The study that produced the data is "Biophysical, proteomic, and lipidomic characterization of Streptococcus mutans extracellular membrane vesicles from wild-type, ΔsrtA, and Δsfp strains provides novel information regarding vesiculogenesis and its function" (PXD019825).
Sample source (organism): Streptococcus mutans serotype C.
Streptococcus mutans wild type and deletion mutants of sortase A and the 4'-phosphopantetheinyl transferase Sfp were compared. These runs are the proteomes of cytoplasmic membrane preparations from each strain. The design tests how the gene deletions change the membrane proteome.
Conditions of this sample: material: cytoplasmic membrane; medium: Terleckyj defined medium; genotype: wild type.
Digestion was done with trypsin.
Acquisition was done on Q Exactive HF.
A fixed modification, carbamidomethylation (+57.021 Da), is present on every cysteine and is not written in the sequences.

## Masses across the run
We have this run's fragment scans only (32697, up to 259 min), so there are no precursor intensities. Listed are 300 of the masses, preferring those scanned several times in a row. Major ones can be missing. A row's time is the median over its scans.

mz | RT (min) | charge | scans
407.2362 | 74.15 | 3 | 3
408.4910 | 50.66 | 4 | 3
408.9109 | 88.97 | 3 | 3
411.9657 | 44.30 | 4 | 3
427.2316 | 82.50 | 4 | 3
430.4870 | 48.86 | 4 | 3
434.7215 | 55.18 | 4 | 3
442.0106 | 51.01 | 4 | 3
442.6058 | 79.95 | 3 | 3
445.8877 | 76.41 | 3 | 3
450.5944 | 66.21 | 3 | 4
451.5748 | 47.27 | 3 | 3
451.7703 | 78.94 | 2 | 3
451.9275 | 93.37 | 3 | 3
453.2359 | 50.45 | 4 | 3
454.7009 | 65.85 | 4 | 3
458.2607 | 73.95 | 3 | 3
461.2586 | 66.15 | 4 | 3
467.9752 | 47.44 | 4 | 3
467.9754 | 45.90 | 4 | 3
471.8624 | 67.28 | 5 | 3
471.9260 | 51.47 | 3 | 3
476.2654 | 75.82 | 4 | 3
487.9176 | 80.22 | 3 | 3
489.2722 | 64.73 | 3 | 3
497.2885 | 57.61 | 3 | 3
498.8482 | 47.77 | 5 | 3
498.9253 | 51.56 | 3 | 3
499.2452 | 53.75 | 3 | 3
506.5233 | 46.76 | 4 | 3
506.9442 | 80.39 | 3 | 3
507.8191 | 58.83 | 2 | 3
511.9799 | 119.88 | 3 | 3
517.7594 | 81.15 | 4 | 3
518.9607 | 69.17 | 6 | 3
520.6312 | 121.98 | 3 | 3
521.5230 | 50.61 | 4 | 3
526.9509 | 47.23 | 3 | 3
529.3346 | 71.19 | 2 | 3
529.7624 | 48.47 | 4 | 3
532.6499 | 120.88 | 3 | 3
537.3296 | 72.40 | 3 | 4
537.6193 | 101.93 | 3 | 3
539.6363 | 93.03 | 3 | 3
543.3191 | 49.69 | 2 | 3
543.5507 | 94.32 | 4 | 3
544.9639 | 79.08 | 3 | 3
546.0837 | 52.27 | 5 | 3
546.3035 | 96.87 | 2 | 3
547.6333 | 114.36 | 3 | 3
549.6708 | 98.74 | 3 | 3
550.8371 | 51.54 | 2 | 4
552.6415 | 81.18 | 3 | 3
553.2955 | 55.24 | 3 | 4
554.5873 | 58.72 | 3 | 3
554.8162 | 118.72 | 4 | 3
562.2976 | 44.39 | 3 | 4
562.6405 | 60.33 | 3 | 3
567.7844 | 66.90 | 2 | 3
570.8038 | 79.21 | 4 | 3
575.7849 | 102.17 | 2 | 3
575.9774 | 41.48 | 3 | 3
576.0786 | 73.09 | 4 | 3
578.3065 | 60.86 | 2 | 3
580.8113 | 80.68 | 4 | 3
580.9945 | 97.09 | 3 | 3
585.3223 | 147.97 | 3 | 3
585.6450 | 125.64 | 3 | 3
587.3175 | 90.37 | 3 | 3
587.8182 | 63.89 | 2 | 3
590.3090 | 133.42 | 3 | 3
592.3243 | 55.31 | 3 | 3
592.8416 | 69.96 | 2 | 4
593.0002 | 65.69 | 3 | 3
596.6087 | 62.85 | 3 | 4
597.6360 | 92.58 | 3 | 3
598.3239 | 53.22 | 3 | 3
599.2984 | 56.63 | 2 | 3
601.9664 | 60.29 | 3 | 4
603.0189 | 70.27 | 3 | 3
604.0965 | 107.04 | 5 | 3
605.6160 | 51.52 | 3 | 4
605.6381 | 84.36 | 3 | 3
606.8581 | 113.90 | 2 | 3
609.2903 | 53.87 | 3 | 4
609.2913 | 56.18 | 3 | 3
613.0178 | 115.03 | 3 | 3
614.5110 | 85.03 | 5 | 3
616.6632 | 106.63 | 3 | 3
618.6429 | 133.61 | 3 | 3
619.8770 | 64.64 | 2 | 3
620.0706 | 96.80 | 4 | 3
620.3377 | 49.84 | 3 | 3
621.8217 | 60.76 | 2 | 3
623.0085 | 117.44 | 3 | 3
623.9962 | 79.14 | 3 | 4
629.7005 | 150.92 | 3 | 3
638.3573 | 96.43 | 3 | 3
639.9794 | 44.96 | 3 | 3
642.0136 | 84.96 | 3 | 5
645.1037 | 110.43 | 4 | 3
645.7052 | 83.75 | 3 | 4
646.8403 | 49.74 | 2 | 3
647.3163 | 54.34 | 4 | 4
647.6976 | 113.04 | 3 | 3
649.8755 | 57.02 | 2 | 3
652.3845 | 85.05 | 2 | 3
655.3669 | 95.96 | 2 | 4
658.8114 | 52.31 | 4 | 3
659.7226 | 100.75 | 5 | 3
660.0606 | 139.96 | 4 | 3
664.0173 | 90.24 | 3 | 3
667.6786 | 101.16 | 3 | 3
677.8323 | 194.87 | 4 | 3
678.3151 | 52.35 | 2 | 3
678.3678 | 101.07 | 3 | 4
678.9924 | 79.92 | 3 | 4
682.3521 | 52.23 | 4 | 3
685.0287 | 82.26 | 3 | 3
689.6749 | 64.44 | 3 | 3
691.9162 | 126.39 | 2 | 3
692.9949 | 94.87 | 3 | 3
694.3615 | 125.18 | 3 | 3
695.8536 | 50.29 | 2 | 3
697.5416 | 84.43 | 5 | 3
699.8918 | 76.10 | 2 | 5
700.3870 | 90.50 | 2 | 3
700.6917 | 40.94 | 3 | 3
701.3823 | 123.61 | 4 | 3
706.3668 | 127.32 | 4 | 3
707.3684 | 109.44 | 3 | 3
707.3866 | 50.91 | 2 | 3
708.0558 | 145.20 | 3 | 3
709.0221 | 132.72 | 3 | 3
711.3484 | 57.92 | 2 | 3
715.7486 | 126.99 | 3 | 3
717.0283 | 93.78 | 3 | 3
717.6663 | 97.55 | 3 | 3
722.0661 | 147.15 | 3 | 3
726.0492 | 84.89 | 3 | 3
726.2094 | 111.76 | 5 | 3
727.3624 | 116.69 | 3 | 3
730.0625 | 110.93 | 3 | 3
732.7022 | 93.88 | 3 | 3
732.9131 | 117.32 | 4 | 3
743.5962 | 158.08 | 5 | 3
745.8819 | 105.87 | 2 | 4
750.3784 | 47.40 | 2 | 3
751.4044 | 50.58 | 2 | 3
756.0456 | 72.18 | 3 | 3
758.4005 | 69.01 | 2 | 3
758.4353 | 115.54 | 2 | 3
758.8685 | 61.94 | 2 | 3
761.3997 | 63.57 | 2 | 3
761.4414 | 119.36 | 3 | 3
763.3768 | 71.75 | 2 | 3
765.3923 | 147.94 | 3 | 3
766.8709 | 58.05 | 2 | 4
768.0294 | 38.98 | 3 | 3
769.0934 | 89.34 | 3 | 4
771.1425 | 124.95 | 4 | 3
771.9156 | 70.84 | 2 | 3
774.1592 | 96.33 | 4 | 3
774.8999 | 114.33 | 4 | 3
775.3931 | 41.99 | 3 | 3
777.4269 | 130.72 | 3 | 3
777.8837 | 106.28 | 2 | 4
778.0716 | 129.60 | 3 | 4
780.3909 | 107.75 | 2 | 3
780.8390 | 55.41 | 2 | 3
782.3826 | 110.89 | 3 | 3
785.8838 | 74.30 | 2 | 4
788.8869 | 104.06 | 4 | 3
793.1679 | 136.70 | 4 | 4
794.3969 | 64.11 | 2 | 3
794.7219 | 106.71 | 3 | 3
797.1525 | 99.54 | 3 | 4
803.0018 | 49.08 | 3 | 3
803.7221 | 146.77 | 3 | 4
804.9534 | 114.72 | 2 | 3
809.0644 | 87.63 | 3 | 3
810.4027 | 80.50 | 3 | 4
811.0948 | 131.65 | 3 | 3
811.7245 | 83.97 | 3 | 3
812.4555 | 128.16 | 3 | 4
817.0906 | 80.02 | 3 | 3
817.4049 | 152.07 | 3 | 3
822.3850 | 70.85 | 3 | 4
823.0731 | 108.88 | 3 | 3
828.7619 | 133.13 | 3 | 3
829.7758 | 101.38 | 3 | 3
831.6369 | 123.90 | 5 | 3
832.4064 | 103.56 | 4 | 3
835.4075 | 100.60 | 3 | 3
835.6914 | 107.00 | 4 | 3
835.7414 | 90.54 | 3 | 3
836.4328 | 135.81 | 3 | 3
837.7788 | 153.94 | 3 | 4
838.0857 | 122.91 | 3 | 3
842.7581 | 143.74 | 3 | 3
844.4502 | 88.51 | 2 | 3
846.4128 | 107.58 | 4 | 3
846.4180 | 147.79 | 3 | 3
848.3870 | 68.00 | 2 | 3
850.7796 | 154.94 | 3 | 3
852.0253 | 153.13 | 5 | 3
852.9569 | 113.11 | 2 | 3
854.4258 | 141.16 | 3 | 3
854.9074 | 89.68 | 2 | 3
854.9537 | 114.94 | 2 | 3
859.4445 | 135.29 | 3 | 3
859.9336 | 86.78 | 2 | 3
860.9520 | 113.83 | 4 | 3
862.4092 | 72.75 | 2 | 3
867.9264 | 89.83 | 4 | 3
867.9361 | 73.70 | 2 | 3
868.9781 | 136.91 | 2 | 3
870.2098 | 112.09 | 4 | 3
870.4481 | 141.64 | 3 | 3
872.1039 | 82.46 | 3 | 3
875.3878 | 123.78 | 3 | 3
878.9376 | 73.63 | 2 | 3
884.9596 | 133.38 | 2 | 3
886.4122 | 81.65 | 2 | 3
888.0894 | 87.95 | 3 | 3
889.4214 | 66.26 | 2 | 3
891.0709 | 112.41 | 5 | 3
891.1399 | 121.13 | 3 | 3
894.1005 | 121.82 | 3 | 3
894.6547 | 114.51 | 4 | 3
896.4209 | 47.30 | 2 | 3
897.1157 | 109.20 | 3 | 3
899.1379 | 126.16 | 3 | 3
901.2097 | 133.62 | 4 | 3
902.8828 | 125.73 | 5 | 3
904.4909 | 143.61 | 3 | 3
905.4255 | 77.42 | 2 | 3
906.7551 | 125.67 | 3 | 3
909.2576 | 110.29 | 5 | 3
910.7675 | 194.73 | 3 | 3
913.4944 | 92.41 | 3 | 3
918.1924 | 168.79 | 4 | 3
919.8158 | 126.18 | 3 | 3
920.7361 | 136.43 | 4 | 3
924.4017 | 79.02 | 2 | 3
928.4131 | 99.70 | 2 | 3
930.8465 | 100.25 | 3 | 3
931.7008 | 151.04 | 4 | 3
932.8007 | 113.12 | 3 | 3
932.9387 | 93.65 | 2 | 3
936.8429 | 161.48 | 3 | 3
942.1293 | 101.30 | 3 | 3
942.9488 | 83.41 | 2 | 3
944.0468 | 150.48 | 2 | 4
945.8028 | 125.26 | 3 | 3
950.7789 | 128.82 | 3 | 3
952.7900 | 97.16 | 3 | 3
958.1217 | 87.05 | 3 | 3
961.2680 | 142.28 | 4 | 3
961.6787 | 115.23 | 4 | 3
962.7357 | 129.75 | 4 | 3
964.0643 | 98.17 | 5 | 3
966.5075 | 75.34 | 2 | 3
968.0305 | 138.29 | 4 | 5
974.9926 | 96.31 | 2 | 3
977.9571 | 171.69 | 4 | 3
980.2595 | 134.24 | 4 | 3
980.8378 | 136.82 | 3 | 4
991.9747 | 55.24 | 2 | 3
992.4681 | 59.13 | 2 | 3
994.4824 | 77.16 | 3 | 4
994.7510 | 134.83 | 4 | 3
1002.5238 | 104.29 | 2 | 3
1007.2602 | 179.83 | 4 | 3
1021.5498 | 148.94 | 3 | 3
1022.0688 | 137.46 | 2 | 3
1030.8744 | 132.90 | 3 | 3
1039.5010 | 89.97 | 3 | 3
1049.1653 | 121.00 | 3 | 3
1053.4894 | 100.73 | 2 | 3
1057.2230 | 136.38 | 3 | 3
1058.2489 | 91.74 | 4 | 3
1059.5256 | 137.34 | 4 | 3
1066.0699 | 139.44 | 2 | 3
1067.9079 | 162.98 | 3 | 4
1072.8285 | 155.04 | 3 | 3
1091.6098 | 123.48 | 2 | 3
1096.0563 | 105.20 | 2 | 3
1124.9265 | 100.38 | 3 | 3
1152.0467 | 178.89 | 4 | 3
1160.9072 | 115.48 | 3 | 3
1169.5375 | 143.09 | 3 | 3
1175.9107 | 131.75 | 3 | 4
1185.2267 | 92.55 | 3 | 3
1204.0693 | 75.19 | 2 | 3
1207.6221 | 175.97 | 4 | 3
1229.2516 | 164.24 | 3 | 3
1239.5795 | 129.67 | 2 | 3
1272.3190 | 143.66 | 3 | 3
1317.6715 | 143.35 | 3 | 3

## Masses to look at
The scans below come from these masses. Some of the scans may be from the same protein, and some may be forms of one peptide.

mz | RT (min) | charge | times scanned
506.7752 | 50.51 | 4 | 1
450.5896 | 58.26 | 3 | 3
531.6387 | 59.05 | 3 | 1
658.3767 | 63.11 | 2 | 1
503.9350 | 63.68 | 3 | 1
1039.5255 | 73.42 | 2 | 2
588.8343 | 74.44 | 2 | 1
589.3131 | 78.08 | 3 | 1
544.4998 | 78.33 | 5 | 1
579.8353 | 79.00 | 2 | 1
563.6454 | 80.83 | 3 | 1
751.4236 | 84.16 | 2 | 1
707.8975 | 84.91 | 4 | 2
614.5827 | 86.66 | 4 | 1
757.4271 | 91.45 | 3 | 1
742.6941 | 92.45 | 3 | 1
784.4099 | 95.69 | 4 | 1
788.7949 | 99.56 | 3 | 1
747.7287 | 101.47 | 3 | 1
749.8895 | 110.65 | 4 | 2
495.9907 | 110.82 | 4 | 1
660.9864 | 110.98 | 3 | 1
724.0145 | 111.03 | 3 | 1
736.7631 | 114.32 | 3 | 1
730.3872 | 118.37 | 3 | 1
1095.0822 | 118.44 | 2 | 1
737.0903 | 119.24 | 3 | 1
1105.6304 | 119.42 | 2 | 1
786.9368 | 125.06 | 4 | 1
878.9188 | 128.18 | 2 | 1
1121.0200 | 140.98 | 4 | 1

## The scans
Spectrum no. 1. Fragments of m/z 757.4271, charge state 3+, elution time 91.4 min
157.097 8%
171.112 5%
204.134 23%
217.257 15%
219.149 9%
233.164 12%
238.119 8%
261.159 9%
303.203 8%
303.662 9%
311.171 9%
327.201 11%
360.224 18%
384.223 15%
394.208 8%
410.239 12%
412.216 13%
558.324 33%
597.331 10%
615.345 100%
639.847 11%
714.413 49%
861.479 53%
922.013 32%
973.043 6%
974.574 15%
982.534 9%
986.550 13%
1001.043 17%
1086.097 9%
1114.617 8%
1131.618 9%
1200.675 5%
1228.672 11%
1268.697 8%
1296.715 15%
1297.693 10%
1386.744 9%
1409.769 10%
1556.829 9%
Match: VGLGTPNRPIGSFLFVGPTGVGK
Assignment confidence: very strong
From: ATP-dependent Clp protease ATP-binding subunit (IGS65_005135, A0AAX1JZI0)
Fragment assignments: 157.097 -> b2, 171.112 -> internal GL, 204.134 -> y2, 233.164 -> internal FL-CO, 261.159 -> internal FL, 303.203 -> y3, 327.201 -> b4, 360.224 -> y4, 410.239 -> b5-H2O, 412.216 -> internal PTGVG, 558.324 -> y6, 597.331 -> y7-H2O, 615.345 -> y7, 639.847 -> b13-H2O(2+), 714.413 -> y8, 861.479 -> y9, 922.013 -> y18(2+), 974.574 -> y10, 1001.043 -> y20(2+), 1086.097 -> y22(2+), 1131.618 -> b12-H2O, 1296.715 -> b13, 1409.769 -> b14

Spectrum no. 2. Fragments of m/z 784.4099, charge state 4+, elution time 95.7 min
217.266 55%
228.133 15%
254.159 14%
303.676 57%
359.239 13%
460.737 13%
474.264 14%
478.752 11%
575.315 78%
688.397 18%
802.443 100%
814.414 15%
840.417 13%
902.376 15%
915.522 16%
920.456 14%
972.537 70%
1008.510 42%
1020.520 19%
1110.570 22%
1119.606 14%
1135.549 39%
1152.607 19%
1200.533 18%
Match: RPGGPQQQASQKPNGLLEEFGINLTDIAR
Assignment confidence: strong
From: ATP-dependent Clp protease ATP-binding subunit (IGS65_005135, A0AAX1JZI0)
Fragment assignments: 228.133 -> internal IN, 254.159 -> b2, 359.239 -> y3, 460.737 -> b9(2+), 474.264 -> y4, 575.315 -> y5, 688.397 -> y6, 802.443 -> y7, 814.414 -> b16-NH3(2+), 915.522 -> y8, 920.456 -> b9, 972.537 -> y9, 1008.510 -> b19(2+), 1110.570 -> b21(2+), 1119.606 -> y10, 1135.549 -> b11

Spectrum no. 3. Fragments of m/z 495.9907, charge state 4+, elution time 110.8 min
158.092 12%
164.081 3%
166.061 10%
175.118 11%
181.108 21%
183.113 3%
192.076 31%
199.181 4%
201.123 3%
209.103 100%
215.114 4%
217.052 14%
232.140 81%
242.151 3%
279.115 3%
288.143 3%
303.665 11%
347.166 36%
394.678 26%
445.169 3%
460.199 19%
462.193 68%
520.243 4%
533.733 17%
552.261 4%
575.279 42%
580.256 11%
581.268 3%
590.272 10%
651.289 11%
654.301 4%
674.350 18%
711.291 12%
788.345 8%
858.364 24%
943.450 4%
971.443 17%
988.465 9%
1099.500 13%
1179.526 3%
Match: AHPDVMHMFLQVLDDGR
Assignment confidence: very strong
From: ATP-dependent Clp protease ATP-binding subunit (IGS65_005135, A0AAX1JZI0)
Fragment assignments: 158.092 -> y1-NH3, 175.118 -> y1, 181.108 -> a2, 209.103 -> b2, 215.114 -> y2-NH3, 232.140 -> y2, 242.151 -> internal LQ, 279.115 -> internal MF, 288.143 -> y5(2+), 347.166 -> y3, 394.678 -> b7(2+), 445.169 -> y4-NH3, 460.199 -> b8(2+), 462.193 -> y4, 520.243 -> b5, 533.733 -> b9(2+), 575.279 -> y5, 580.256 -> internal PDVMH, 581.268 -> b10-H2O(2+), 590.272 -> b10(2+), 651.289 -> b6, 654.301 -> b11(2+), 674.350 -> y6, 711.291 -> internal PDVMHM, 788.345 -> b7, 1179.526 -> b10

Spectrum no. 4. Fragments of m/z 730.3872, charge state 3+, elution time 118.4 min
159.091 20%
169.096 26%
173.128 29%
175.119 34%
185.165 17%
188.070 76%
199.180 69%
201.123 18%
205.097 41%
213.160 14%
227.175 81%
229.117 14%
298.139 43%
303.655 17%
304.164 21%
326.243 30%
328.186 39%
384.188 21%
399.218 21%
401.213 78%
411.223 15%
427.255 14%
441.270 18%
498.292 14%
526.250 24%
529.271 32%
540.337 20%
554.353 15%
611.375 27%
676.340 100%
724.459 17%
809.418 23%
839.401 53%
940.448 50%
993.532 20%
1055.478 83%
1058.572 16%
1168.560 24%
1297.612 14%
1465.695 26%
Match: IIVIDVAPAEIDTYFQPER
Assignment confidence: very strong
From: Alpha-acetolactate synthase (alsS, Q8DTA6)
Fragment assignments: 169.096 -> internal AP, 175.119 -> y1, 185.165 -> internal IV-CO, 199.180 -> a2, 201.123 -> internal ID-CO, 213.160 -> internal IV, 227.175 -> b2, 229.117 -> internal ID, 298.139 -> internal PAE, 304.164 -> y2, 326.243 -> b3, 328.186 -> internal VID, 384.188 -> y3-NH3, 401.213 -> y3, 411.223 -> internal PAEI, 427.255 -> internal VIDV, 441.270 -> internal IVID, 526.250 -> internal PAEID, 529.271 -> y4, 554.353 -> b5, 676.340 -> y5, 724.459 -> b7, 839.401 -> y6, 940.448 -> y7, 1055.478 -> y8, 1168.560 -> y9, 1297.612 -> y10, 1465.695 -> y12

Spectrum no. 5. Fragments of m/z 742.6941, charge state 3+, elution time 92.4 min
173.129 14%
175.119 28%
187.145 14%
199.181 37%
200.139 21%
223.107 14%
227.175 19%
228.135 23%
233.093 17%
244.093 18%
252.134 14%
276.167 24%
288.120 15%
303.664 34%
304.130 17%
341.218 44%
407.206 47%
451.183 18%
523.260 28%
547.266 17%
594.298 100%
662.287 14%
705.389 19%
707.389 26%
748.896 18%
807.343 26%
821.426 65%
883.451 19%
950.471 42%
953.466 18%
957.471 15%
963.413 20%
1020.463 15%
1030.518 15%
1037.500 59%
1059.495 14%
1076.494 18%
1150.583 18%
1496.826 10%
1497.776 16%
Match: YSAEIQDPATLSENIANAYR
Assignment confidence: very strong
From: Alpha-acetolactate synthase (alsS, Q8DTA6)
Fragment assignments: 175.119 -> y1, 200.139 -> internal NI-CO, 223.107 -> a2, 228.135 -> internal NI, 233.093 -> b2-H2O, 244.093 -> internal QD, 288.120 -> internal SAE, 304.130 -> b3-H2O, 451.183 -> b4, 523.260 -> y4, 594.298 -> y5, 707.389 -> y6, 807.343 -> b7, 821.426 -> y7, 950.471 -> y8, 1020.463 -> y9-NH3, 1037.500 -> y9, 1076.494 -> b10, 1150.583 -> y10

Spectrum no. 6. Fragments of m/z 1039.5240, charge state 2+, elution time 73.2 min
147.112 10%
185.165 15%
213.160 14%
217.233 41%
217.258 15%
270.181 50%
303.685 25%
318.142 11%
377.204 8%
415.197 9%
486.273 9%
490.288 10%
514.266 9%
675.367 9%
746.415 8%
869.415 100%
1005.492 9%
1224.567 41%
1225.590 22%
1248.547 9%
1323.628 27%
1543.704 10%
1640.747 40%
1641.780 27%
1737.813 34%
Match: LVGAPPGYVGYEEAGQLTEK
Assignment confidence: very strong
From: ATP-dependent Clp protease ATP-binding subunit (IGS65_005135, A0AAX1JZI0)
Fragment assignments: 147.112 -> y1, 185.165 -> a2, 213.160 -> b2, 270.181 -> b3, 318.142 -> internal PGY, 377.204 -> y3, 415.197 -> internal PPGY, 490.288 -> y4, 514.266 -> internal PPGYV, 675.367 -> y6, 746.415 -> y7, 869.415 -> y16(2+), 1224.567 -> y11, 1323.628 -> y12, 1543.704 -> y14, 1737.813 -> y16

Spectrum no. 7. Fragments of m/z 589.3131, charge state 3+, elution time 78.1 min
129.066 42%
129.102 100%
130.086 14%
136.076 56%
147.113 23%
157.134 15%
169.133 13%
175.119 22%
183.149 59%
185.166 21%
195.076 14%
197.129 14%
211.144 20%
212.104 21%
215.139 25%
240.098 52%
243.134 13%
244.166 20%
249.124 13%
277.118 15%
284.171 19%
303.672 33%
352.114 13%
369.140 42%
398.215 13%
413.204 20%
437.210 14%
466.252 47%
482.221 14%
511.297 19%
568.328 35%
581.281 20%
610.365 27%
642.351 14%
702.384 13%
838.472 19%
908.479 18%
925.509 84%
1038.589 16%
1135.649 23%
Match: EQEIMPISDIVLNHK
Assignment confidence: strong
From: Alpha-amylase (IGS65_000785, A0AAX1K3C9)
Fragment assignments: 129.102 -> y1-H2O, 130.086 -> y1-NH3, 147.113 -> y1, 240.098 -> b2-H2O, 284.171 -> y2, 369.140 -> b3-H2O, 398.215 -> y3, 413.204 -> internal PISD, 482.221 -> b4-H2O, 511.297 -> y4, 568.328 -> y10(2+), 610.365 -> y5, 838.472 -> y7, 908.479 -> y8-NH3, 925.509 -> y8, 1038.589 -> y9, 1135.649 -> y10

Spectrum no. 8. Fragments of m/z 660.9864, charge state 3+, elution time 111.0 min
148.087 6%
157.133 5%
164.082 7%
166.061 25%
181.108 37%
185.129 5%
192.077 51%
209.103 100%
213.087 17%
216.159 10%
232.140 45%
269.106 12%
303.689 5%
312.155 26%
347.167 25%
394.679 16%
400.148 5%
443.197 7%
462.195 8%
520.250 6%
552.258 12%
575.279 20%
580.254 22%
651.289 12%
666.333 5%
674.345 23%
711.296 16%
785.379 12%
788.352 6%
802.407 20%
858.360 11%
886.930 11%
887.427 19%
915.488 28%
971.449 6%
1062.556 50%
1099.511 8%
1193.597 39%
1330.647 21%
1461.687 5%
The same neutral mass as scan 3, at another charge and at about the same time. Shared peaks include scan 3's b6, b7, b7(2+), y2, y3, y4, y5 and y6.
Match: AHPDVMHMFLQVLDDGR
Assignment confidence: very strong
From: ATP-dependent Clp protease ATP-binding subunit (IGS65_005135, A0AAX1JZI0)
Fragment assignments: 181.108 -> a2, 209.103 -> b2, 213.087 -> internal PD, 232.140 -> y2, 269.106 -> internal MH, 312.155 -> internal PDV, 347.167 -> y3, 394.679 -> b7(2+), 400.148 -> internal MHM, 443.197 -> internal PDVM, 462.195 -> y4, 520.250 -> b5, 575.279 -> y5, 580.254 -> internal PDVMH, 651.289 -> b6, 674.345 -> y6, 711.296 -> internal PDVMHM, 785.379 -> y7-NH3, 788.352 -> b7, 802.407 -> y7, 886.930 -> y15(2+), 887.427 -> y15(2+) M+1, 915.488 -> y8, 1062.556 -> y9, 1193.597 -> y10, 1330.647 -> y11, 1461.687 -> y12

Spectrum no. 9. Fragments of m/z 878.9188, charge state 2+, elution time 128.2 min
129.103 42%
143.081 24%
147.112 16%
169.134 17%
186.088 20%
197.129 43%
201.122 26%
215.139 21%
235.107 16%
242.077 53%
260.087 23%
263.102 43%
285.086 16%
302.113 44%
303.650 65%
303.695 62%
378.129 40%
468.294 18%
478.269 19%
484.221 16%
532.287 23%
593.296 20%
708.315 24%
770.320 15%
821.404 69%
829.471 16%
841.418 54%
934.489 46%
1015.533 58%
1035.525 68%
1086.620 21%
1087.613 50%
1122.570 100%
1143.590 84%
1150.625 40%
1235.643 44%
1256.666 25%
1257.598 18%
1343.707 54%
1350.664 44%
Match: GSDFDLSTILDDSLMK
Assignment confidence: very strong
From: Alpha-amylase (IGS65_000785, A0AAX1K3C9)
Fragment assignments: 129.103 -> y1-H2O, 147.112 -> y1, 242.077 -> b3-H2O, 260.087 -> b3, 378.129 -> internal DFD, 478.269 -> y4, 593.296 -> y5, 708.315 -> y6, 821.404 -> y7, 934.489 -> y8, 1035.525 -> y9, 1122.570 -> y10, 1235.643 -> y11, 1350.664 -> y12
Probable co-eluting peptide: WDISIQADLVEEIAR [z=2] - 302.113 -> b2, 829.471 -> y7, 1015.533 -> y9, 1143.590 -> y10, 1343.707 -> y12

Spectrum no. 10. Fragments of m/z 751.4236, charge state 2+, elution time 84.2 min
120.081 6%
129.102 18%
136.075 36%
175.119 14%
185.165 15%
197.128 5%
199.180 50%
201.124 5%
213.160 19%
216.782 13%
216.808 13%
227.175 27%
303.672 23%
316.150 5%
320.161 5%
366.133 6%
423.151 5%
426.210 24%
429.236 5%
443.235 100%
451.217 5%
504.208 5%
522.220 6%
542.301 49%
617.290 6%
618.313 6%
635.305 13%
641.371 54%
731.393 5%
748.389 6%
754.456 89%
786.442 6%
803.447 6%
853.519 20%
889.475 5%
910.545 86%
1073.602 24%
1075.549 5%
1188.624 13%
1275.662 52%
Match: LLSDYGVLVVPGNR
Assignment confidence: very strong
From: Aminotransferase (IGS65_004045, A0AAX1K4P7)
Fragment assignments: 136.075 -> imm(Y), 175.119 -> y1, 185.165 -> internal VL-CO, 197.128 -> internal VP, 199.180 -> a2, 201.124 -> internal LS, 213.160 -> internal VL, 227.175 -> b2, 316.150 -> internal LSD, 320.161 -> internal YGV, 423.151 -> internal SDYG, 426.210 -> y4-NH3, 429.236 -> b4, 443.235 -> y4, 542.301 -> y5, 641.371 -> y6, 748.389 -> b7, 754.456 -> y7, 853.519 -> y8, 910.545 -> y9, 1073.602 -> y10, 1188.624 -> y11, 1275.662 -> y12

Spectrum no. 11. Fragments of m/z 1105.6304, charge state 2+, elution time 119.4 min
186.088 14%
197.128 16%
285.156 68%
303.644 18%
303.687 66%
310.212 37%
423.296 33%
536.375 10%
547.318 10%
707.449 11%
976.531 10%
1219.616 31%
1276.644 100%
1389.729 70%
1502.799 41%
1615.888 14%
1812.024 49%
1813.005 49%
Match: NAVLPVLLLGN(+0.98)GASTAAVTASIR as its M+1 isotope
Assignment confidence: moderate
From: Alpha-acetolactate synthase (alsS, Q8DTA6), if the peptide is right
Fragment assignments: 186.088 -> b2, 197.128 -> internal PV, 285.156 -> b3, 310.212 -> internal VLP, 423.296 -> internal LPVL, 536.375 -> internal PVLLL, 547.318 -> y5, 707.449 -> b7, 976.531 -> y10, 1219.616 -> y13, 1276.644 -> y14, 1389.729 -> y15, 1502.799 -> y16, 1615.888 -> y17, 1812.024 -> y19

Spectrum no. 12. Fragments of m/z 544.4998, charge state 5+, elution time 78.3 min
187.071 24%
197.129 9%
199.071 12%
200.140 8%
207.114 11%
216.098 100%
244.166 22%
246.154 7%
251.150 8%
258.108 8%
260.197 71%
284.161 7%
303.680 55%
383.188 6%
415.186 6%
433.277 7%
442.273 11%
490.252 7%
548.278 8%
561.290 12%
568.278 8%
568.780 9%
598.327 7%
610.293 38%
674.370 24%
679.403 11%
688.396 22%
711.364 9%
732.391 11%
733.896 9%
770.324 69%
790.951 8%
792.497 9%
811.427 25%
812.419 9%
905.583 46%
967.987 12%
Match: TNIPVGELKEKEQSQLIHLADDLK
Assignment confidence: strong
From: ATP-dependent Clp protease ATP-binding subunit (IGS65_005135, A0AAX1JZI0)
Fragment assignments: 199.071 -> b2-NH3, 216.098 -> b2, 260.197 -> y2, 490.252 -> y4, 561.290 -> y5, 674.370 -> y6, 711.364 -> b7, 733.896 -> b13(2+), 811.427 -> y7

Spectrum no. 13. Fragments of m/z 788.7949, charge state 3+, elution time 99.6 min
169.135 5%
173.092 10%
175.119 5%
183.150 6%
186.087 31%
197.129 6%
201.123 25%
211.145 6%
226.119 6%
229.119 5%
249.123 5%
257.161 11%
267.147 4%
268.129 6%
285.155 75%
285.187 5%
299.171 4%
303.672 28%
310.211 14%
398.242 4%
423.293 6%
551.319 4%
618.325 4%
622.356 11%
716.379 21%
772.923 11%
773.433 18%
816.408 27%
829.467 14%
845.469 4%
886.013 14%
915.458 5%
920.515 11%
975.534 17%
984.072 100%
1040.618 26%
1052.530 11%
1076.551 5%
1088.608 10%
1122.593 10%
Match: NAVLPVLLLGNGASTAAVTASIRR
Assignment confidence: strong
From: Alpha-acetolactate synthase (alsS, Q8DTA6)
Fragment assignments: 169.135 -> internal PV-CO, 173.092 -> internal TA, 175.119 -> y1, 183.150 -> internal LP-CO, 186.087 -> b2, 197.129 -> internal PV, 201.123 -> internal VT, 211.145 -> internal LP, 257.161 -> a3, 267.147 -> b3-H2O, 268.129 -> b3-NH3, 285.155 -> b3, 310.211 -> internal VLP, 398.242 -> b4, 423.293 -> internal LPVL, 716.379 -> y15(2+), 772.923 -> y16(2+), 829.467 -> y17(2+), 886.013 -> y18(2+), 984.072 -> y20(2+), 1040.618 -> y21(2+)
Probable co-eluting peptide: NAVVDGDVDNGSVMAGQIAGFVTK [z=3] - 551.319 -> y5, 622.356 -> y6, 920.515 -> y9, 1122.593 -> y11

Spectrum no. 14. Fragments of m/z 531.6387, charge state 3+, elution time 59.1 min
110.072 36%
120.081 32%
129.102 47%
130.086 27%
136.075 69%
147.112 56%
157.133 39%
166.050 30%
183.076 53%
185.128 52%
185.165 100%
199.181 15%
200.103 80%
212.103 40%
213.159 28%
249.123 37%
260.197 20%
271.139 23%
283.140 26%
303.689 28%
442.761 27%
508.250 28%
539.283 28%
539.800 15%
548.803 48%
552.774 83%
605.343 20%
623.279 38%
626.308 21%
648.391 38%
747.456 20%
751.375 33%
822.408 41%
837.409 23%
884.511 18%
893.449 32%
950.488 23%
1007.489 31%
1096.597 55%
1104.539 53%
Match: AQAILPDHVSTSLIK
Assignment confidence: very strong
From: Aminotransferase (IGS65_004045, A0AAX1K4P7)
Fragment assignments: 110.072 -> imm(H), 129.102 -> y1-H2O, 130.086 -> y1-NH3, 147.112 -> y1, 183.076 -> b2-NH3, 200.103 -> b2, 260.197 -> y2, 271.139 -> b3, 442.761 -> y8(2+), 539.800 -> y10-H2O(2+), 548.803 -> y10(2+), 605.343 -> y11(2+), 648.391 -> y6, 747.456 -> y7, 884.511 -> y8, 1096.597 -> y10
Probable co-eluting peptide: VIEFPNAAKDEFGR [z=3] - 213.159 -> b2, 508.250 -> y4, 623.279 -> y5, 751.375 -> y6, 822.408 -> y7, 893.449 -> y8, 1007.489 -> y9, 1104.539 -> y10

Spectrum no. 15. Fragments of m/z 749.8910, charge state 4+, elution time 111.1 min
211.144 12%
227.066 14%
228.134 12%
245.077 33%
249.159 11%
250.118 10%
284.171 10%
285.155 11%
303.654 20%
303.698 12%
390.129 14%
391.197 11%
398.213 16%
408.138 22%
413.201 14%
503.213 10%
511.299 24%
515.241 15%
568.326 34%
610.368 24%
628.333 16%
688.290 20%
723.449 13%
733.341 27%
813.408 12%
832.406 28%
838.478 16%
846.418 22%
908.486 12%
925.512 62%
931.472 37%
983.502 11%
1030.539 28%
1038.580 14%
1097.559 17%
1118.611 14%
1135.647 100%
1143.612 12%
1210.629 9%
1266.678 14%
Compared with scan 7, the neutral mass is about 1230.62 Da heavier. The peaks in common include that scan's y3, y4, y5, y7, y8, y9, y10 and y10(2+).
Match: EDYLNAVNALKEQEIMPISDIVLNHK
Assignment confidence: strong
From: Alpha-amylase (IGS65_000785, A0AAX1K3C9)
Fragment assignments: 211.144 -> internal PI, 227.066 -> b2-H2O, 228.134 -> internal LN, 245.077 -> b2, 284.171 -> y2, 285.155 -> internal NAV, 390.129 -> b3-H2O, 398.213 -> y3, 408.138 -> b3, 413.201 -> internal PISD, 503.213 -> b4-H2O, 511.299 -> y4, 568.326 -> y10(2+), 610.368 -> y5, 688.290 -> b6-H2O, 723.449 -> y6, 838.478 -> y7, 908.486 -> y8-NH3, 925.512 -> y8, 1038.580 -> y9, 1118.611 -> y10-NH3, 1135.647 -> y10, 1266.678 -> y11
Probable co-eluting peptide: NYLNNLGDSLLVVNDDEIVK [z=3] - 391.197 -> b3, 832.406 -> y7, 931.472 -> y8, 1030.539 -> y9

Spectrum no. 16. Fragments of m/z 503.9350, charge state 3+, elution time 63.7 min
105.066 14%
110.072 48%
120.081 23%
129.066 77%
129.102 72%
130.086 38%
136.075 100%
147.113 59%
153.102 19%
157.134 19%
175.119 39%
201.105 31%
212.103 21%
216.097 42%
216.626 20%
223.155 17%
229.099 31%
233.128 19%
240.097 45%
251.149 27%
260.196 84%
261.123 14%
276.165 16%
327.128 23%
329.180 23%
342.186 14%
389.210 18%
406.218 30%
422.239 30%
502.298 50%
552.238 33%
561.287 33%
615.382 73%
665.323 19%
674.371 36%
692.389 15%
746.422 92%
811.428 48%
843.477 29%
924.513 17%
Relative to scan 12, the neutral mass is about 1208.68 Da lighter. The peaks in common include that scan's y2, y5, y6 and y7.
Match: EQSQLIHLADDLK
Assignment confidence: very strong
From: ATP-dependent Clp protease ATP-binding subunit (IGS65_005135, A0AAX1JZI0)
Fragment assignments: 110.072 -> imm(H), 129.102 -> y1-H2O, 130.086 -> y1-NH3, 147.113 -> y1, 240.097 -> b2-H2O, 260.196 -> y2, 327.128 -> b3-H2O, 329.180 -> internal SQL, 406.218 -> y7(2+), 561.287 -> y5, 674.371 -> y6, 811.428 -> y7, 924.513 -> y8

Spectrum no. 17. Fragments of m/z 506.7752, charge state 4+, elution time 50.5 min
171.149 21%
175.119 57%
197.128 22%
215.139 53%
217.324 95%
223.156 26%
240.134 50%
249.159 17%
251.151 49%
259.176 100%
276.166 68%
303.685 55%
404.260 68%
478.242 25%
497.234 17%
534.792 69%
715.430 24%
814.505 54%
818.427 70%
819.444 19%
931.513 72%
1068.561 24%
Match: EKEQSQLIHLADDLKTR
Assignment confidence: very strong
From: ATP-dependent Clp protease ATP-binding subunit (IGS65_005135, A0AAX1JZI0)
Fragment assignments: 175.119 -> y1, 223.156 -> internal IH-CO, 240.134 -> b2-H2O, 251.151 -> internal IH, 259.176 -> y4(2+), 276.166 -> y2, 404.260 -> y3, 497.234 -> b4-H2O, 534.792 -> y9(2+), 818.427 -> y7, 819.444 -> y14(2+), 931.513 -> y8, 1068.561 -> y9

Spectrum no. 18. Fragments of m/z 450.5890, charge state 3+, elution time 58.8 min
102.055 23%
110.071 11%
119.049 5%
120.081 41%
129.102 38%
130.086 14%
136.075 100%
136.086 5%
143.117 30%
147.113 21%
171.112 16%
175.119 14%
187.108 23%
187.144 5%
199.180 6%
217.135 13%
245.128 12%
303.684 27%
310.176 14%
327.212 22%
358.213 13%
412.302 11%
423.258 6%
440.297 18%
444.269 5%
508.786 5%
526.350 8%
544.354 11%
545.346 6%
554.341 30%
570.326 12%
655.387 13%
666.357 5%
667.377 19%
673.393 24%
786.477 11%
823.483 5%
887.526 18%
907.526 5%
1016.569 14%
Match: YGIETLEQLRK
Assignment confidence: strong
From: Dihydroorotate dehydrogenase (pyrD, A0AAX1K3T9)
Fragment assignments: 102.055 -> imm(E), 129.102 -> y1-H2O, 130.086 -> y1-NH3, 136.075 -> imm(Y), 147.113 -> y1, 444.269 -> y7(2+), 508.786 -> y8(2+), 544.354 -> y4, 655.387 -> y5-H2O, 673.393 -> y5, 786.477 -> y6, 887.526 -> y7, 1016.569 -> y8
Probable co-eluting peptide: RLGINEPFLYK [z=3] - 310.176 -> y2, 327.212 -> b3, 423.258 -> y3, 440.297 -> b4, 554.341 -> b5, 570.326 -> y4, 667.377 -> y5

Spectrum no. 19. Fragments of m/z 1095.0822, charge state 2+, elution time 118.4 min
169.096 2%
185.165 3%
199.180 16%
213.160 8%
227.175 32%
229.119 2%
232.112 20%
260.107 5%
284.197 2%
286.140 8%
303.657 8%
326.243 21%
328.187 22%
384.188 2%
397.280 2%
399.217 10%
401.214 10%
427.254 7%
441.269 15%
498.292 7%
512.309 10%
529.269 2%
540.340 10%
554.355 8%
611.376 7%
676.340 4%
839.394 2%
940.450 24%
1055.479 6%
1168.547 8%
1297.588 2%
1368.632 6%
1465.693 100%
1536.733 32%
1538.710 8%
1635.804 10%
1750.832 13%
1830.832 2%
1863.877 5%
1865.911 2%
The same neutral mass as scan 4, in a different charge state and at about the same time. The peaks in common include that scan's b5, y3, y4, y5, y6, y7, y8 and y12.
Match: IIVIDVAPAEIDTYFQPER
Assignment confidence: very strong
From: Alpha-acetolactate synthase (alsS, Q8DTA6)
Fragment assignments: 169.096 -> internal AP, 185.165 -> internal IV-CO, 199.180 -> a2, 213.160 -> internal IV, 227.175 -> b2, 229.119 -> internal ID, 286.140 -> internal DVA, 326.243 -> b3, 328.187 -> internal VID, 384.188 -> y3-NH3, 401.214 -> y3, 427.254 -> internal VIDV, 441.269 -> internal IVID, 529.269 -> y4, 554.355 -> b5, 676.340 -> y5, 839.394 -> y6, 940.450 -> y7, 1055.479 -> y8, 1368.632 -> y11, 1465.693 -> y12, 1536.733 -> y13, 1635.804 -> y14, 1750.832 -> y15

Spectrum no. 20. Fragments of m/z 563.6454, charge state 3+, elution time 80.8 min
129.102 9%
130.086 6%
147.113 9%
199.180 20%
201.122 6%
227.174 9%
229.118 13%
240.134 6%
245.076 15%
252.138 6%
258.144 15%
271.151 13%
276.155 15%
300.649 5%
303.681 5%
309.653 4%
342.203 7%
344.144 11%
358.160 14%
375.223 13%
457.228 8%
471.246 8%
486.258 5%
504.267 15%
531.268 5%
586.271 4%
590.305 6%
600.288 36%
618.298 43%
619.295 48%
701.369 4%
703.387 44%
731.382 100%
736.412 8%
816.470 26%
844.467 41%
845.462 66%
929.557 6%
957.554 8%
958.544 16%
Match: RNPYSLILLDEVEK
Assignment confidence: very strong
From: ATP-dependent Clp protease ATP-binding subunit (IGS65_005135, A0AAX1JZI0)
Fragment assignments: 129.102 -> y1-H2O, 130.086 -> y1-NH3, 147.113 -> y1, 199.180 -> internal LI-CO, 201.122 -> internal SL, 227.174 -> internal LI, 229.118 -> internal LD, 245.076 -> internal DE, 258.144 -> y2-H2O, 271.151 -> b2, 276.155 -> y2, 300.649 -> b5-H2O(2+), 309.653 -> b5(2+), 342.203 -> internal LLD, 344.144 -> internal DEV, 358.160 -> internal LDE, 375.223 -> y3, 457.228 -> internal LDEV, 471.246 -> internal LLDE, 486.258 -> y4-H2O, 504.267 -> y4, 531.268 -> b4, 590.305 -> a5, 600.288 -> b5-H2O, 618.298 -> b5, 619.295 -> y5, 703.387 -> a6, 731.382 -> b6, 816.470 -> a7, 844.467 -> b7, 845.462 -> y7, 929.557 -> a8, 957.554 -> b8, 958.544 -> y8

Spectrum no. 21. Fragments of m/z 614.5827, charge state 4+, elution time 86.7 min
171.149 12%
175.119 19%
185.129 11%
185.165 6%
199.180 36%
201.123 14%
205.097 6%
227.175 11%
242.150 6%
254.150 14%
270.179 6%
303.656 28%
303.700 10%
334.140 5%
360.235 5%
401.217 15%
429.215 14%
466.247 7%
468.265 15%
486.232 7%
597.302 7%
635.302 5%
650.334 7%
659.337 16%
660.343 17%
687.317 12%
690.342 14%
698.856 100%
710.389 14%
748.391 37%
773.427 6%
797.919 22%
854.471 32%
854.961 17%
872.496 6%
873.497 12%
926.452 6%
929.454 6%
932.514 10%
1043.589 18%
Relative to scan 10, this peptide measures about 953.47 Da heavier. The peaks in common include that scan's b2, b7 and y1.
Match: LLSDYGVLVVPGNRFDIEGHVR
Assignment confidence: strong
From: Aminotransferase (IGS65_004045, A0AAX1K4P7)
Fragment assignments: 175.119 -> y1, 199.180 -> a2, 201.123 -> internal LS, 227.175 -> b2, 254.150 -> internal VPG, 270.179 -> internal GVL, 466.247 -> y12(3+), 468.265 -> y4, 597.302 -> y5, 650.334 -> y11(2+), 687.317 -> internal PGNRFD, 690.342 -> y12-NH3(2+), 698.856 -> y12(2+), 710.389 -> y6, 748.391 -> b7, 797.919 -> y14(2+), 854.471 -> y15(2+), 932.514 -> y17(2+)

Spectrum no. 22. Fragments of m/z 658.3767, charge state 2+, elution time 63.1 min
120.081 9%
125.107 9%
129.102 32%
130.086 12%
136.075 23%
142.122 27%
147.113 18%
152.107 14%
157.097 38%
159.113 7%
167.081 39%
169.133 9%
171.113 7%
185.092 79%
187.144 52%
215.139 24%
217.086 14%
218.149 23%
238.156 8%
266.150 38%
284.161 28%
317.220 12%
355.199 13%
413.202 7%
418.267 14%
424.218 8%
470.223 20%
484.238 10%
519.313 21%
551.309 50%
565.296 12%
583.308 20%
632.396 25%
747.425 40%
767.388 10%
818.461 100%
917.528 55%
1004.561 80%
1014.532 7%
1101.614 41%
Match: LTPSVADITTVAK
Assignment confidence: very strong
From: Dihydroorotate dehydrogenase (pyrD, A0AAX1K3T9)
Fragment assignments: 129.102 -> y1-H2O, 130.086 -> y1-NH3, 147.113 -> y1, 157.097 -> internal PS-CO, 167.081 -> internal PS-H2O, 171.113 -> internal VA, 185.092 -> internal PS, 187.144 -> a2, 215.139 -> b2, 218.149 -> y2, 266.150 -> internal PSV-H2O, 284.161 -> internal PSV, 317.220 -> y3, 355.199 -> internal PSVA, 418.267 -> y4, 470.223 -> internal PSVAD, 519.313 -> y5, 551.309 -> y11(2+), 583.308 -> internal PSVADI, 632.396 -> y6, 747.425 -> y7, 818.461 -> y8, 917.528 -> y9, 1004.561 -> y10, 1101.614 -> y11

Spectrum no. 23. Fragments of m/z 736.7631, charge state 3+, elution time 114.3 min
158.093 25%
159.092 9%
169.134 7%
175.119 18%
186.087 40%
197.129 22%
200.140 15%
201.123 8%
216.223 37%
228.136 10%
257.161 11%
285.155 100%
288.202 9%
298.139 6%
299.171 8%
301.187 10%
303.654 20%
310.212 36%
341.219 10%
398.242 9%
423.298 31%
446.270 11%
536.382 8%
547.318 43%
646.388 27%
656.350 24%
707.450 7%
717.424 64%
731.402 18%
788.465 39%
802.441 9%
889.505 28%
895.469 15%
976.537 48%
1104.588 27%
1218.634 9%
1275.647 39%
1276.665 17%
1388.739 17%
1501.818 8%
Compared with scan 13, this peptide measures about 156.10 Da lighter. The peaks in common include scan 13's b2, b3, b4 and y1.
Match: NAVLPVLLLGNGASTAAVTASIR
Assignment confidence: very strong
From: Alpha-acetolactate synthase (alsS, Q8DTA6)
Fragment assignments: 158.093 -> a2, 169.134 -> internal PV-CO, 175.119 -> y1, 186.087 -> b2, 197.129 -> internal PV, 201.123 -> internal VT, 257.161 -> a3, 285.155 -> b3, 288.202 -> y2, 310.212 -> internal VLP, 398.242 -> b4, 423.298 -> internal LPVL, 446.270 -> y4, 536.382 -> internal PVLLL, 547.318 -> y5, 646.388 -> y6, 707.450 -> b7, 717.424 -> y7, 788.465 -> y8, 889.505 -> y9, 976.537 -> y10, 1104.588 -> y12, 1218.634 -> y13, 1275.647 -> y14, 1388.739 -> y15, 1501.818 -> y16

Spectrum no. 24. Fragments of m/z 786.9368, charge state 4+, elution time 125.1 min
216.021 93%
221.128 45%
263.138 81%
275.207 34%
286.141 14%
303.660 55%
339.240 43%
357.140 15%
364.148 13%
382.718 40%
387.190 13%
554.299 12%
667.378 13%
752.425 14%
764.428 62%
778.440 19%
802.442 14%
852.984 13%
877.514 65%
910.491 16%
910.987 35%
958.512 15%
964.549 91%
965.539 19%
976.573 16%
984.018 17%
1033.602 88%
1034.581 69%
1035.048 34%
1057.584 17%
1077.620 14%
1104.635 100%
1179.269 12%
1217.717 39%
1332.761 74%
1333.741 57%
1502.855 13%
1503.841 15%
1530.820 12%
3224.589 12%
Match: ISPLKPAADAITFDTTGIDIAGVVNFIEKK
Assignment confidence: very strong
From: Cytidylate kinase (cmk, Q8DV23)
Fragment assignments: 275.207 -> y2, 286.141 -> internal GID, 339.240 -> internal PLK, 364.148 -> internal TFD, 778.440 -> y6, 802.442 -> y15(2+), 852.984 -> y16(2+), 877.514 -> y7, 910.491 -> y17(2+), 910.987 -> y17(2+) M+1, 964.549 -> b10, 976.573 -> y8, 984.018 -> y18(2+), 1033.602 -> y9, 1077.620 -> b11, 1104.635 -> y10, 1217.717 -> y11, 1332.761 -> y12, 1502.855 -> y14

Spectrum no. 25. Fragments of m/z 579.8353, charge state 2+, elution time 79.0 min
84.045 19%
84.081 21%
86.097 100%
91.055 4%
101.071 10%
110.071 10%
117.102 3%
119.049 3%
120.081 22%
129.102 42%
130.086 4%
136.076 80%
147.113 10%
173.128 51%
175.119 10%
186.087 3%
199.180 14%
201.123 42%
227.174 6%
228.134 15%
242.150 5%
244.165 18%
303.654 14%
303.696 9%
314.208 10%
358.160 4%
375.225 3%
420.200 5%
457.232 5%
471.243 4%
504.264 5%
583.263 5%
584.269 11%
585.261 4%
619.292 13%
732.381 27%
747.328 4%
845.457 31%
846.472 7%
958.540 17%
Compared with scan 20, this peptide measures about 530.26 Da lighter. Recurring here: scan 20's y1, y3, y4, y5, y7 and y8. Moved by the same mass: that scan's b6 to 201.123 (b2 here), b7 to 314.208 (b3 here).
Match: SLILLDEVEK
Assignment confidence: very strong
From: ATP-dependent Clp protease ATP-binding subunit (IGS65_005135, A0AAX1JZI0)
Fragment assignments: 84.045 -> imm(E-H2O), 84.081 -> imm(K-NH3), 86.097 -> imm(L/I), 129.102 -> y1-H2O, 130.086 -> y1-NH3, 147.113 -> y1, 173.128 -> a2, 199.180 -> internal LI-CO, 201.123 -> b2, 227.174 -> internal LI, 314.208 -> b3, 358.160 -> internal LDE, 375.225 -> y3, 457.232 -> internal LDEV, 471.243 -> internal LLDE, 504.264 -> y4, 619.292 -> y5, 732.381 -> y6, 845.457 -> y7, 958.540 -> y8

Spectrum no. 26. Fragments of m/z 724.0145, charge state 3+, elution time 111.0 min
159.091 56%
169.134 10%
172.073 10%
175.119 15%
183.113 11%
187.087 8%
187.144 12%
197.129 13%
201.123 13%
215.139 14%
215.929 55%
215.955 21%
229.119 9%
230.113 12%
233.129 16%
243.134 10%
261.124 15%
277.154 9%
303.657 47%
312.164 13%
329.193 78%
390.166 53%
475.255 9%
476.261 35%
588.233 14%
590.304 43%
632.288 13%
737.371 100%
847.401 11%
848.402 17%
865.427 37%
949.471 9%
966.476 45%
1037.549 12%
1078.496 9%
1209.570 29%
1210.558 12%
Match: ISEPYEIEGWTQFNFPGR
Assignment confidence: very strong
From: Alpha-amylase (IGS65_000785, A0AAX1K3C9)
Fragment assignments: 159.091 -> imm(W), 175.119 -> y1, 183.113 -> b2-H2O, 201.123 -> b2, 215.139 -> internal EI-CO, 230.113 -> internal TQ, 233.129 -> internal PY-CO, 243.134 -> internal EI, 261.124 -> internal PY, 312.164 -> y3-NH3, 329.193 -> y3, 390.166 -> internal EPY, 476.261 -> y4, 590.304 -> y5, 632.288 -> internal PYEIE, 737.371 -> y6, 848.402 -> y7-NH3, 865.427 -> y7, 966.476 -> y8, 1209.570 -> y10

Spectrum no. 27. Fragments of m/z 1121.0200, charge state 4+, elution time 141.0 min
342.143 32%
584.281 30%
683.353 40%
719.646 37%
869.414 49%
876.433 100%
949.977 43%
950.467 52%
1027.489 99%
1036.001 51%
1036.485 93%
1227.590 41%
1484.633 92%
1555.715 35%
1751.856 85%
Match: VFVDYLNNCTEEVILDDQGWGDFPVQEASLSAWVNKDAH
Assignment confidence: strong
From: Alpha-amylase (IGS65_000785, A0AAX1K3C9)
Fragment assignments: 342.143 -> y3, 584.281 -> y5, 683.353 -> y6, 869.414 -> y7, 876.433 -> y16(2+), 949.977 -> y17(2+), 1027.489 -> y9, 1036.001 -> y19(2+), 1227.590 -> y11, 1484.633 -> b12, 1751.856 -> y16

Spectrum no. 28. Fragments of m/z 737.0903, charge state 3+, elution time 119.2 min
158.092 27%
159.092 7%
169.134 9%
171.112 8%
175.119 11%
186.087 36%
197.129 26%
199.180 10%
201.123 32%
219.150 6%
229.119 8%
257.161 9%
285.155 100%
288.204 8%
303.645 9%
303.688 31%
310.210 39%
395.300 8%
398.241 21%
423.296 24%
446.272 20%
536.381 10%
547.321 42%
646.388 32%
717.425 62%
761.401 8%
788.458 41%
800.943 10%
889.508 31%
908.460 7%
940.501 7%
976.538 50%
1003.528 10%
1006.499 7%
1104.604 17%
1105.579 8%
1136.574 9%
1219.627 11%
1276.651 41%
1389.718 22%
Relative to scan 23, this peptide measures about 0.98 Da heavier. The peaks in common include scan 23's y4, y5, y6, y7, y8, y9, y10 and y12. Moved by the same mass: that scan's y13 to 1219.627, y14 to 1276.651, y15 to 1389.718.
Match: NAVLPVLLLGN(+0.98)GASTAAVTASIR
Assignment confidence: very strong
From: Alpha-acetolactate synthase (alsS, Q8DTA6)
Fragment assignments: 158.092 -> a2, 169.134 -> internal PV-CO, 171.112 -> internal AV, 175.119 -> y1, 186.087 -> b2, 197.129 -> internal PV, 201.123 -> internal VT, 257.161 -> a3, 285.155 -> b3, 288.204 -> y2, 310.210 -> internal VLP, 398.241 -> b4, 423.296 -> internal LPVL, 446.272 -> y4, 536.381 -> internal PVLLL, 547.321 -> y5, 646.388 -> y6, 717.425 -> y7, 788.458 -> y8, 889.508 -> y9, 976.538 -> y10, 1104.604 -> y12, 1219.627 -> y13, 1276.651 -> y14, 1389.718 -> y15

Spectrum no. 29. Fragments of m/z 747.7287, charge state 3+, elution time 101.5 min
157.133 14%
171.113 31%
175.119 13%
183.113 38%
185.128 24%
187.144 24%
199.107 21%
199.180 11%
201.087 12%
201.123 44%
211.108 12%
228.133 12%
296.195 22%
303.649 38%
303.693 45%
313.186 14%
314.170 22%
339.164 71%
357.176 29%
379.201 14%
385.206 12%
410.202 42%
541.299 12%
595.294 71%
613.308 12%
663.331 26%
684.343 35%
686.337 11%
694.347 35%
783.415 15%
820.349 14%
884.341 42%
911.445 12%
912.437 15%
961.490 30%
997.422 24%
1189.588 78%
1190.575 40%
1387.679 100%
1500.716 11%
Match: EVQALVTIPTPMGIQHFMTK
Assignment confidence: strong
From: DUF1934 domain-containing protein (IGS65_004420, A0AAX1K4Z8)
Fragment assignments: 157.133 -> internal AL-CO, 171.113 -> internal GI, 185.128 -> internal AL, 199.107 -> internal PT, 201.123 -> a2, 211.108 -> b2-H2O, 228.133 -> internal VQ, 313.186 -> internal QAL, 339.164 -> b3-H2O, 357.176 -> b3, 379.201 -> y3, 410.202 -> b4-H2O, 541.299 -> b5, 595.294 -> y10(2+), 663.331 -> y5, 694.347 -> y12(2+), 961.490 -> y8, 1189.588 -> y10, 1387.679 -> y12

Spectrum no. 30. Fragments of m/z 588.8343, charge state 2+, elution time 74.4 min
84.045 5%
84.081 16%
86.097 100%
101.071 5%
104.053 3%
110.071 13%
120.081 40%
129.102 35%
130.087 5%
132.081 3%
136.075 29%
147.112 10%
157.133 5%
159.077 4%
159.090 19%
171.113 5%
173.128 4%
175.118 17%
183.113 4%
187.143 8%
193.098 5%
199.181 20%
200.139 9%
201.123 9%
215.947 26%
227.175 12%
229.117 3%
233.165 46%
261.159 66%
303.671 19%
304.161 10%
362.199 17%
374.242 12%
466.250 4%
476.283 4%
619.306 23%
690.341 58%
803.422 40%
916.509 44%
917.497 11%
Match: IFLIASVEER
Assignment confidence: very strong
From: Cytidylate kinase (cmk, Q8DV23)
Fragment assignments: 84.045 -> imm(E-H2O), 86.097 -> imm(L/I), 120.081 -> imm(F), 159.077 -> internal AS, 175.118 -> y1, 199.181 -> internal LI-CO, 201.123 -> internal VE-CO, 227.175 -> internal LI, 229.117 -> internal VE, 233.165 -> a2, 261.159 -> b2, 304.161 -> y2, 374.242 -> b3, 619.306 -> y5, 690.341 -> y6, 803.422 -> y7, 916.509 -> y8

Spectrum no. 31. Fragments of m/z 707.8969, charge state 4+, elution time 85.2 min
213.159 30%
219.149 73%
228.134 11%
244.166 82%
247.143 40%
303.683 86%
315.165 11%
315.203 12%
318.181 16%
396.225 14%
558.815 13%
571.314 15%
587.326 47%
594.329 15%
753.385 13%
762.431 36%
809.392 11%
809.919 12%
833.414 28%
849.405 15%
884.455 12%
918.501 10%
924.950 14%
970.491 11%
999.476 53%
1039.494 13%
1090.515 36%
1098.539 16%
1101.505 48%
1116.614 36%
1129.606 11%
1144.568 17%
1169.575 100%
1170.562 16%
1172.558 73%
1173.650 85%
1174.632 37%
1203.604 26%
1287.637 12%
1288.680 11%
Relative to scan 1, this peptide measures about 558.30 Da heavier. Moved by the same mass: that scan's y2 to 762.431 (y7 here), y6 to 1116.614 (y11 here), y7 to 1173.650 (y12 here).
Match: VGLGTPNRPIGSFLFVGPTGVGKTELSK
Assignment confidence: weak
From: ATP-dependent Clp protease ATP-binding subunit (IGS65_005135, A0AAX1JZI0), if the peptide is right
Fragment assignments: 558.815 -> y11(2+), 587.326 -> y12(2+), 762.431 -> y7, 1116.614 -> y11, 1173.650 -> y12

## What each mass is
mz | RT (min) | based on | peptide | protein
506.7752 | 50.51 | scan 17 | EKEQSQLIHLADDLKTR | ATP-dependent Clp protease ATP-binding subunit (A0AAX1JZI0)
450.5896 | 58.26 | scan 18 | YGIETLEQLRK | pyrD
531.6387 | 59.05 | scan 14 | AQAILPDHVSTSLIK | Aminotransferase (A0AAX1K4P7)
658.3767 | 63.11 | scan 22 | LTPSVADITTVAK | pyrD
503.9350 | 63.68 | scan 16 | EQSQLIHLADDLK | ATP-dependent Clp protease ATP-binding subunit (A0AAX1JZI0)
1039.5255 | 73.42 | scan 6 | LVGAPPGYVGYEEAGQLTEK | ATP-dependent Clp protease ATP-binding subunit (A0AAX1JZI0)
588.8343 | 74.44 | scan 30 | IFLIASVEER | cmk
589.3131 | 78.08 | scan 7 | EQEIMPISDIVLNHK | Alpha-amylase (A0AAX1K3C9)
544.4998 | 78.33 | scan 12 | TNIPVGELKEKEQSQLIHLADDLK | ATP-dependent Clp protease ATP-binding subunit (A0AAX1JZI0)
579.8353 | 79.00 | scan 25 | SLILLDEVEK | ATP-dependent Clp protease ATP-binding subunit (A0AAX1JZI0)
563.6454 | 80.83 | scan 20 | RNPYSLILLDEVEK | ATP-dependent Clp protease ATP-binding subunit (A0AAX1JZI0)
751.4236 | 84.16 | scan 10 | LLSDYGVLVVPGNR | Aminotransferase (A0AAX1K4P7)
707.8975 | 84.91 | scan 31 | VGLGTPNRPIGSFLFVGPTGVGKTELSK (uncertain) | ATP-dependent Clp protease ATP-binding subunit (A0AAX1JZI0), if the peptide is right
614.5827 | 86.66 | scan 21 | LLSDYGVLVVPGNRFDIEGHVR | Aminotransferase (A0AAX1K4P7)
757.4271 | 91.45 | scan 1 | VGLGTPNRPIGSFLFVGPTGVGK | ATP-dependent Clp protease ATP-binding subunit (A0AAX1JZI0)
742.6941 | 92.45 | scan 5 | YSAEIQDPATLSENIANAYR | alsS
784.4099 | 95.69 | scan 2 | RPGGPQQQASQKPNGLLEEFGINLTDIAR | ATP-dependent Clp protease ATP-binding subunit (A0AAX1JZI0)
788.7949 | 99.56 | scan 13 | NAVLPVLLLGNGASTAAVTASIRR | alsS
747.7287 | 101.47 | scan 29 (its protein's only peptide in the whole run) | EVQALVTIPTPMGIQHFMTK | DUF1934 domain-containing protein (A0AAX1K4Z8) (rests on one peptide)
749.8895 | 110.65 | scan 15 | EDYLNAVNALKEQEIMPISDIVLNHK | Alpha-amylase (A0AAX1K3C9)
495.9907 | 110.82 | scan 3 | AHPDVMHMFLQVLDDGR | ATP-dependent Clp protease ATP-binding subunit (A0AAX1JZI0)
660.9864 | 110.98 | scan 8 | AHPDVMHMFLQVLDDGR | ATP-dependent Clp protease ATP-binding subunit (A0AAX1JZI0)
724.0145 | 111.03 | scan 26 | ISEPYEIEGWTQFNFPGR | Alpha-amylase (A0AAX1K3C9)
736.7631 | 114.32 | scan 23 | NAVLPVLLLGNGASTAAVTASIR | alsS
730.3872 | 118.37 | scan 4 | IIVIDVAPAEIDTYFQPER | alsS
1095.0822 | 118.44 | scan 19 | IIVIDVAPAEIDTYFQPER | alsS
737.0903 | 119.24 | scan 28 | NAVLPVLLLGN(+0.98)GASTAAVTASIR | alsS
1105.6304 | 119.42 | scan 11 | NAVLPVLLLGN(+0.98)GASTAAVTASIR as its M+1 isotope (uncertain) | alsS, if the peptide is right
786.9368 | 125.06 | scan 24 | ISPLKPAADAITFDTTGIDIAGVVNFIEKK | cmk
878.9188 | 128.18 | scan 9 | GSDFDLSTILDDSLMK | Alpha-amylase (A0AAX1K3C9)
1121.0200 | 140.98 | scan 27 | VFVDYLNNCTEEVILDDQGWGDFPVQEASLSAWVNKDAH | Alpha-amylase (A0AAX1K3C9)

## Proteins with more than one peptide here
- Scans 1, 2, 3, 6, 8, 12, 16, 17, 20 and 25: 9 peptides of ATP-dependent Clp protease ATP-binding subunit (IGS65_005135, A0AAX1JZI0). These scans cover residues 98-126, 427-452, 472-494, 529-548 and 551-581 of its 753 residues. Scan 31 may belong here too.
- Scans 4, 5, 13, 19, 23 and 28: 4 peptides of Alpha-acetolactate synthase (alsS, Q8DTA6). These scans cover residues 131-150, 203-226 and 299-317 of its 559 residues. Scan 11 may belong here too.
- Scans 7, 9, 15, 26 and 27: 5 peptides of Alpha-amylase (IGS65_000785, A0AAX1K3C9). These scans cover residues 80-105, 128-145, 302-317 and 448-486 of its 486 residues.
- Scans 10, 14 and 21: 3 peptides of Aminotransferase (IGS65_004045, A0AAX1K4P7). These scans cover residues 298-312 and 326-347 of its 378 residues.
- Scans 18 and 22: 2 peptides of Dihydroorotate dehydrogenase (pyrD, A0AAX1K3T9). These scans cover residues 171-183 and 294-304 of its 309 residues.
- Scans 24 and 30: 2 peptides of Cytidylate kinase (cmk, Q8DV23). These scans cover residues 145-154 and 190-219 of its 227 residues.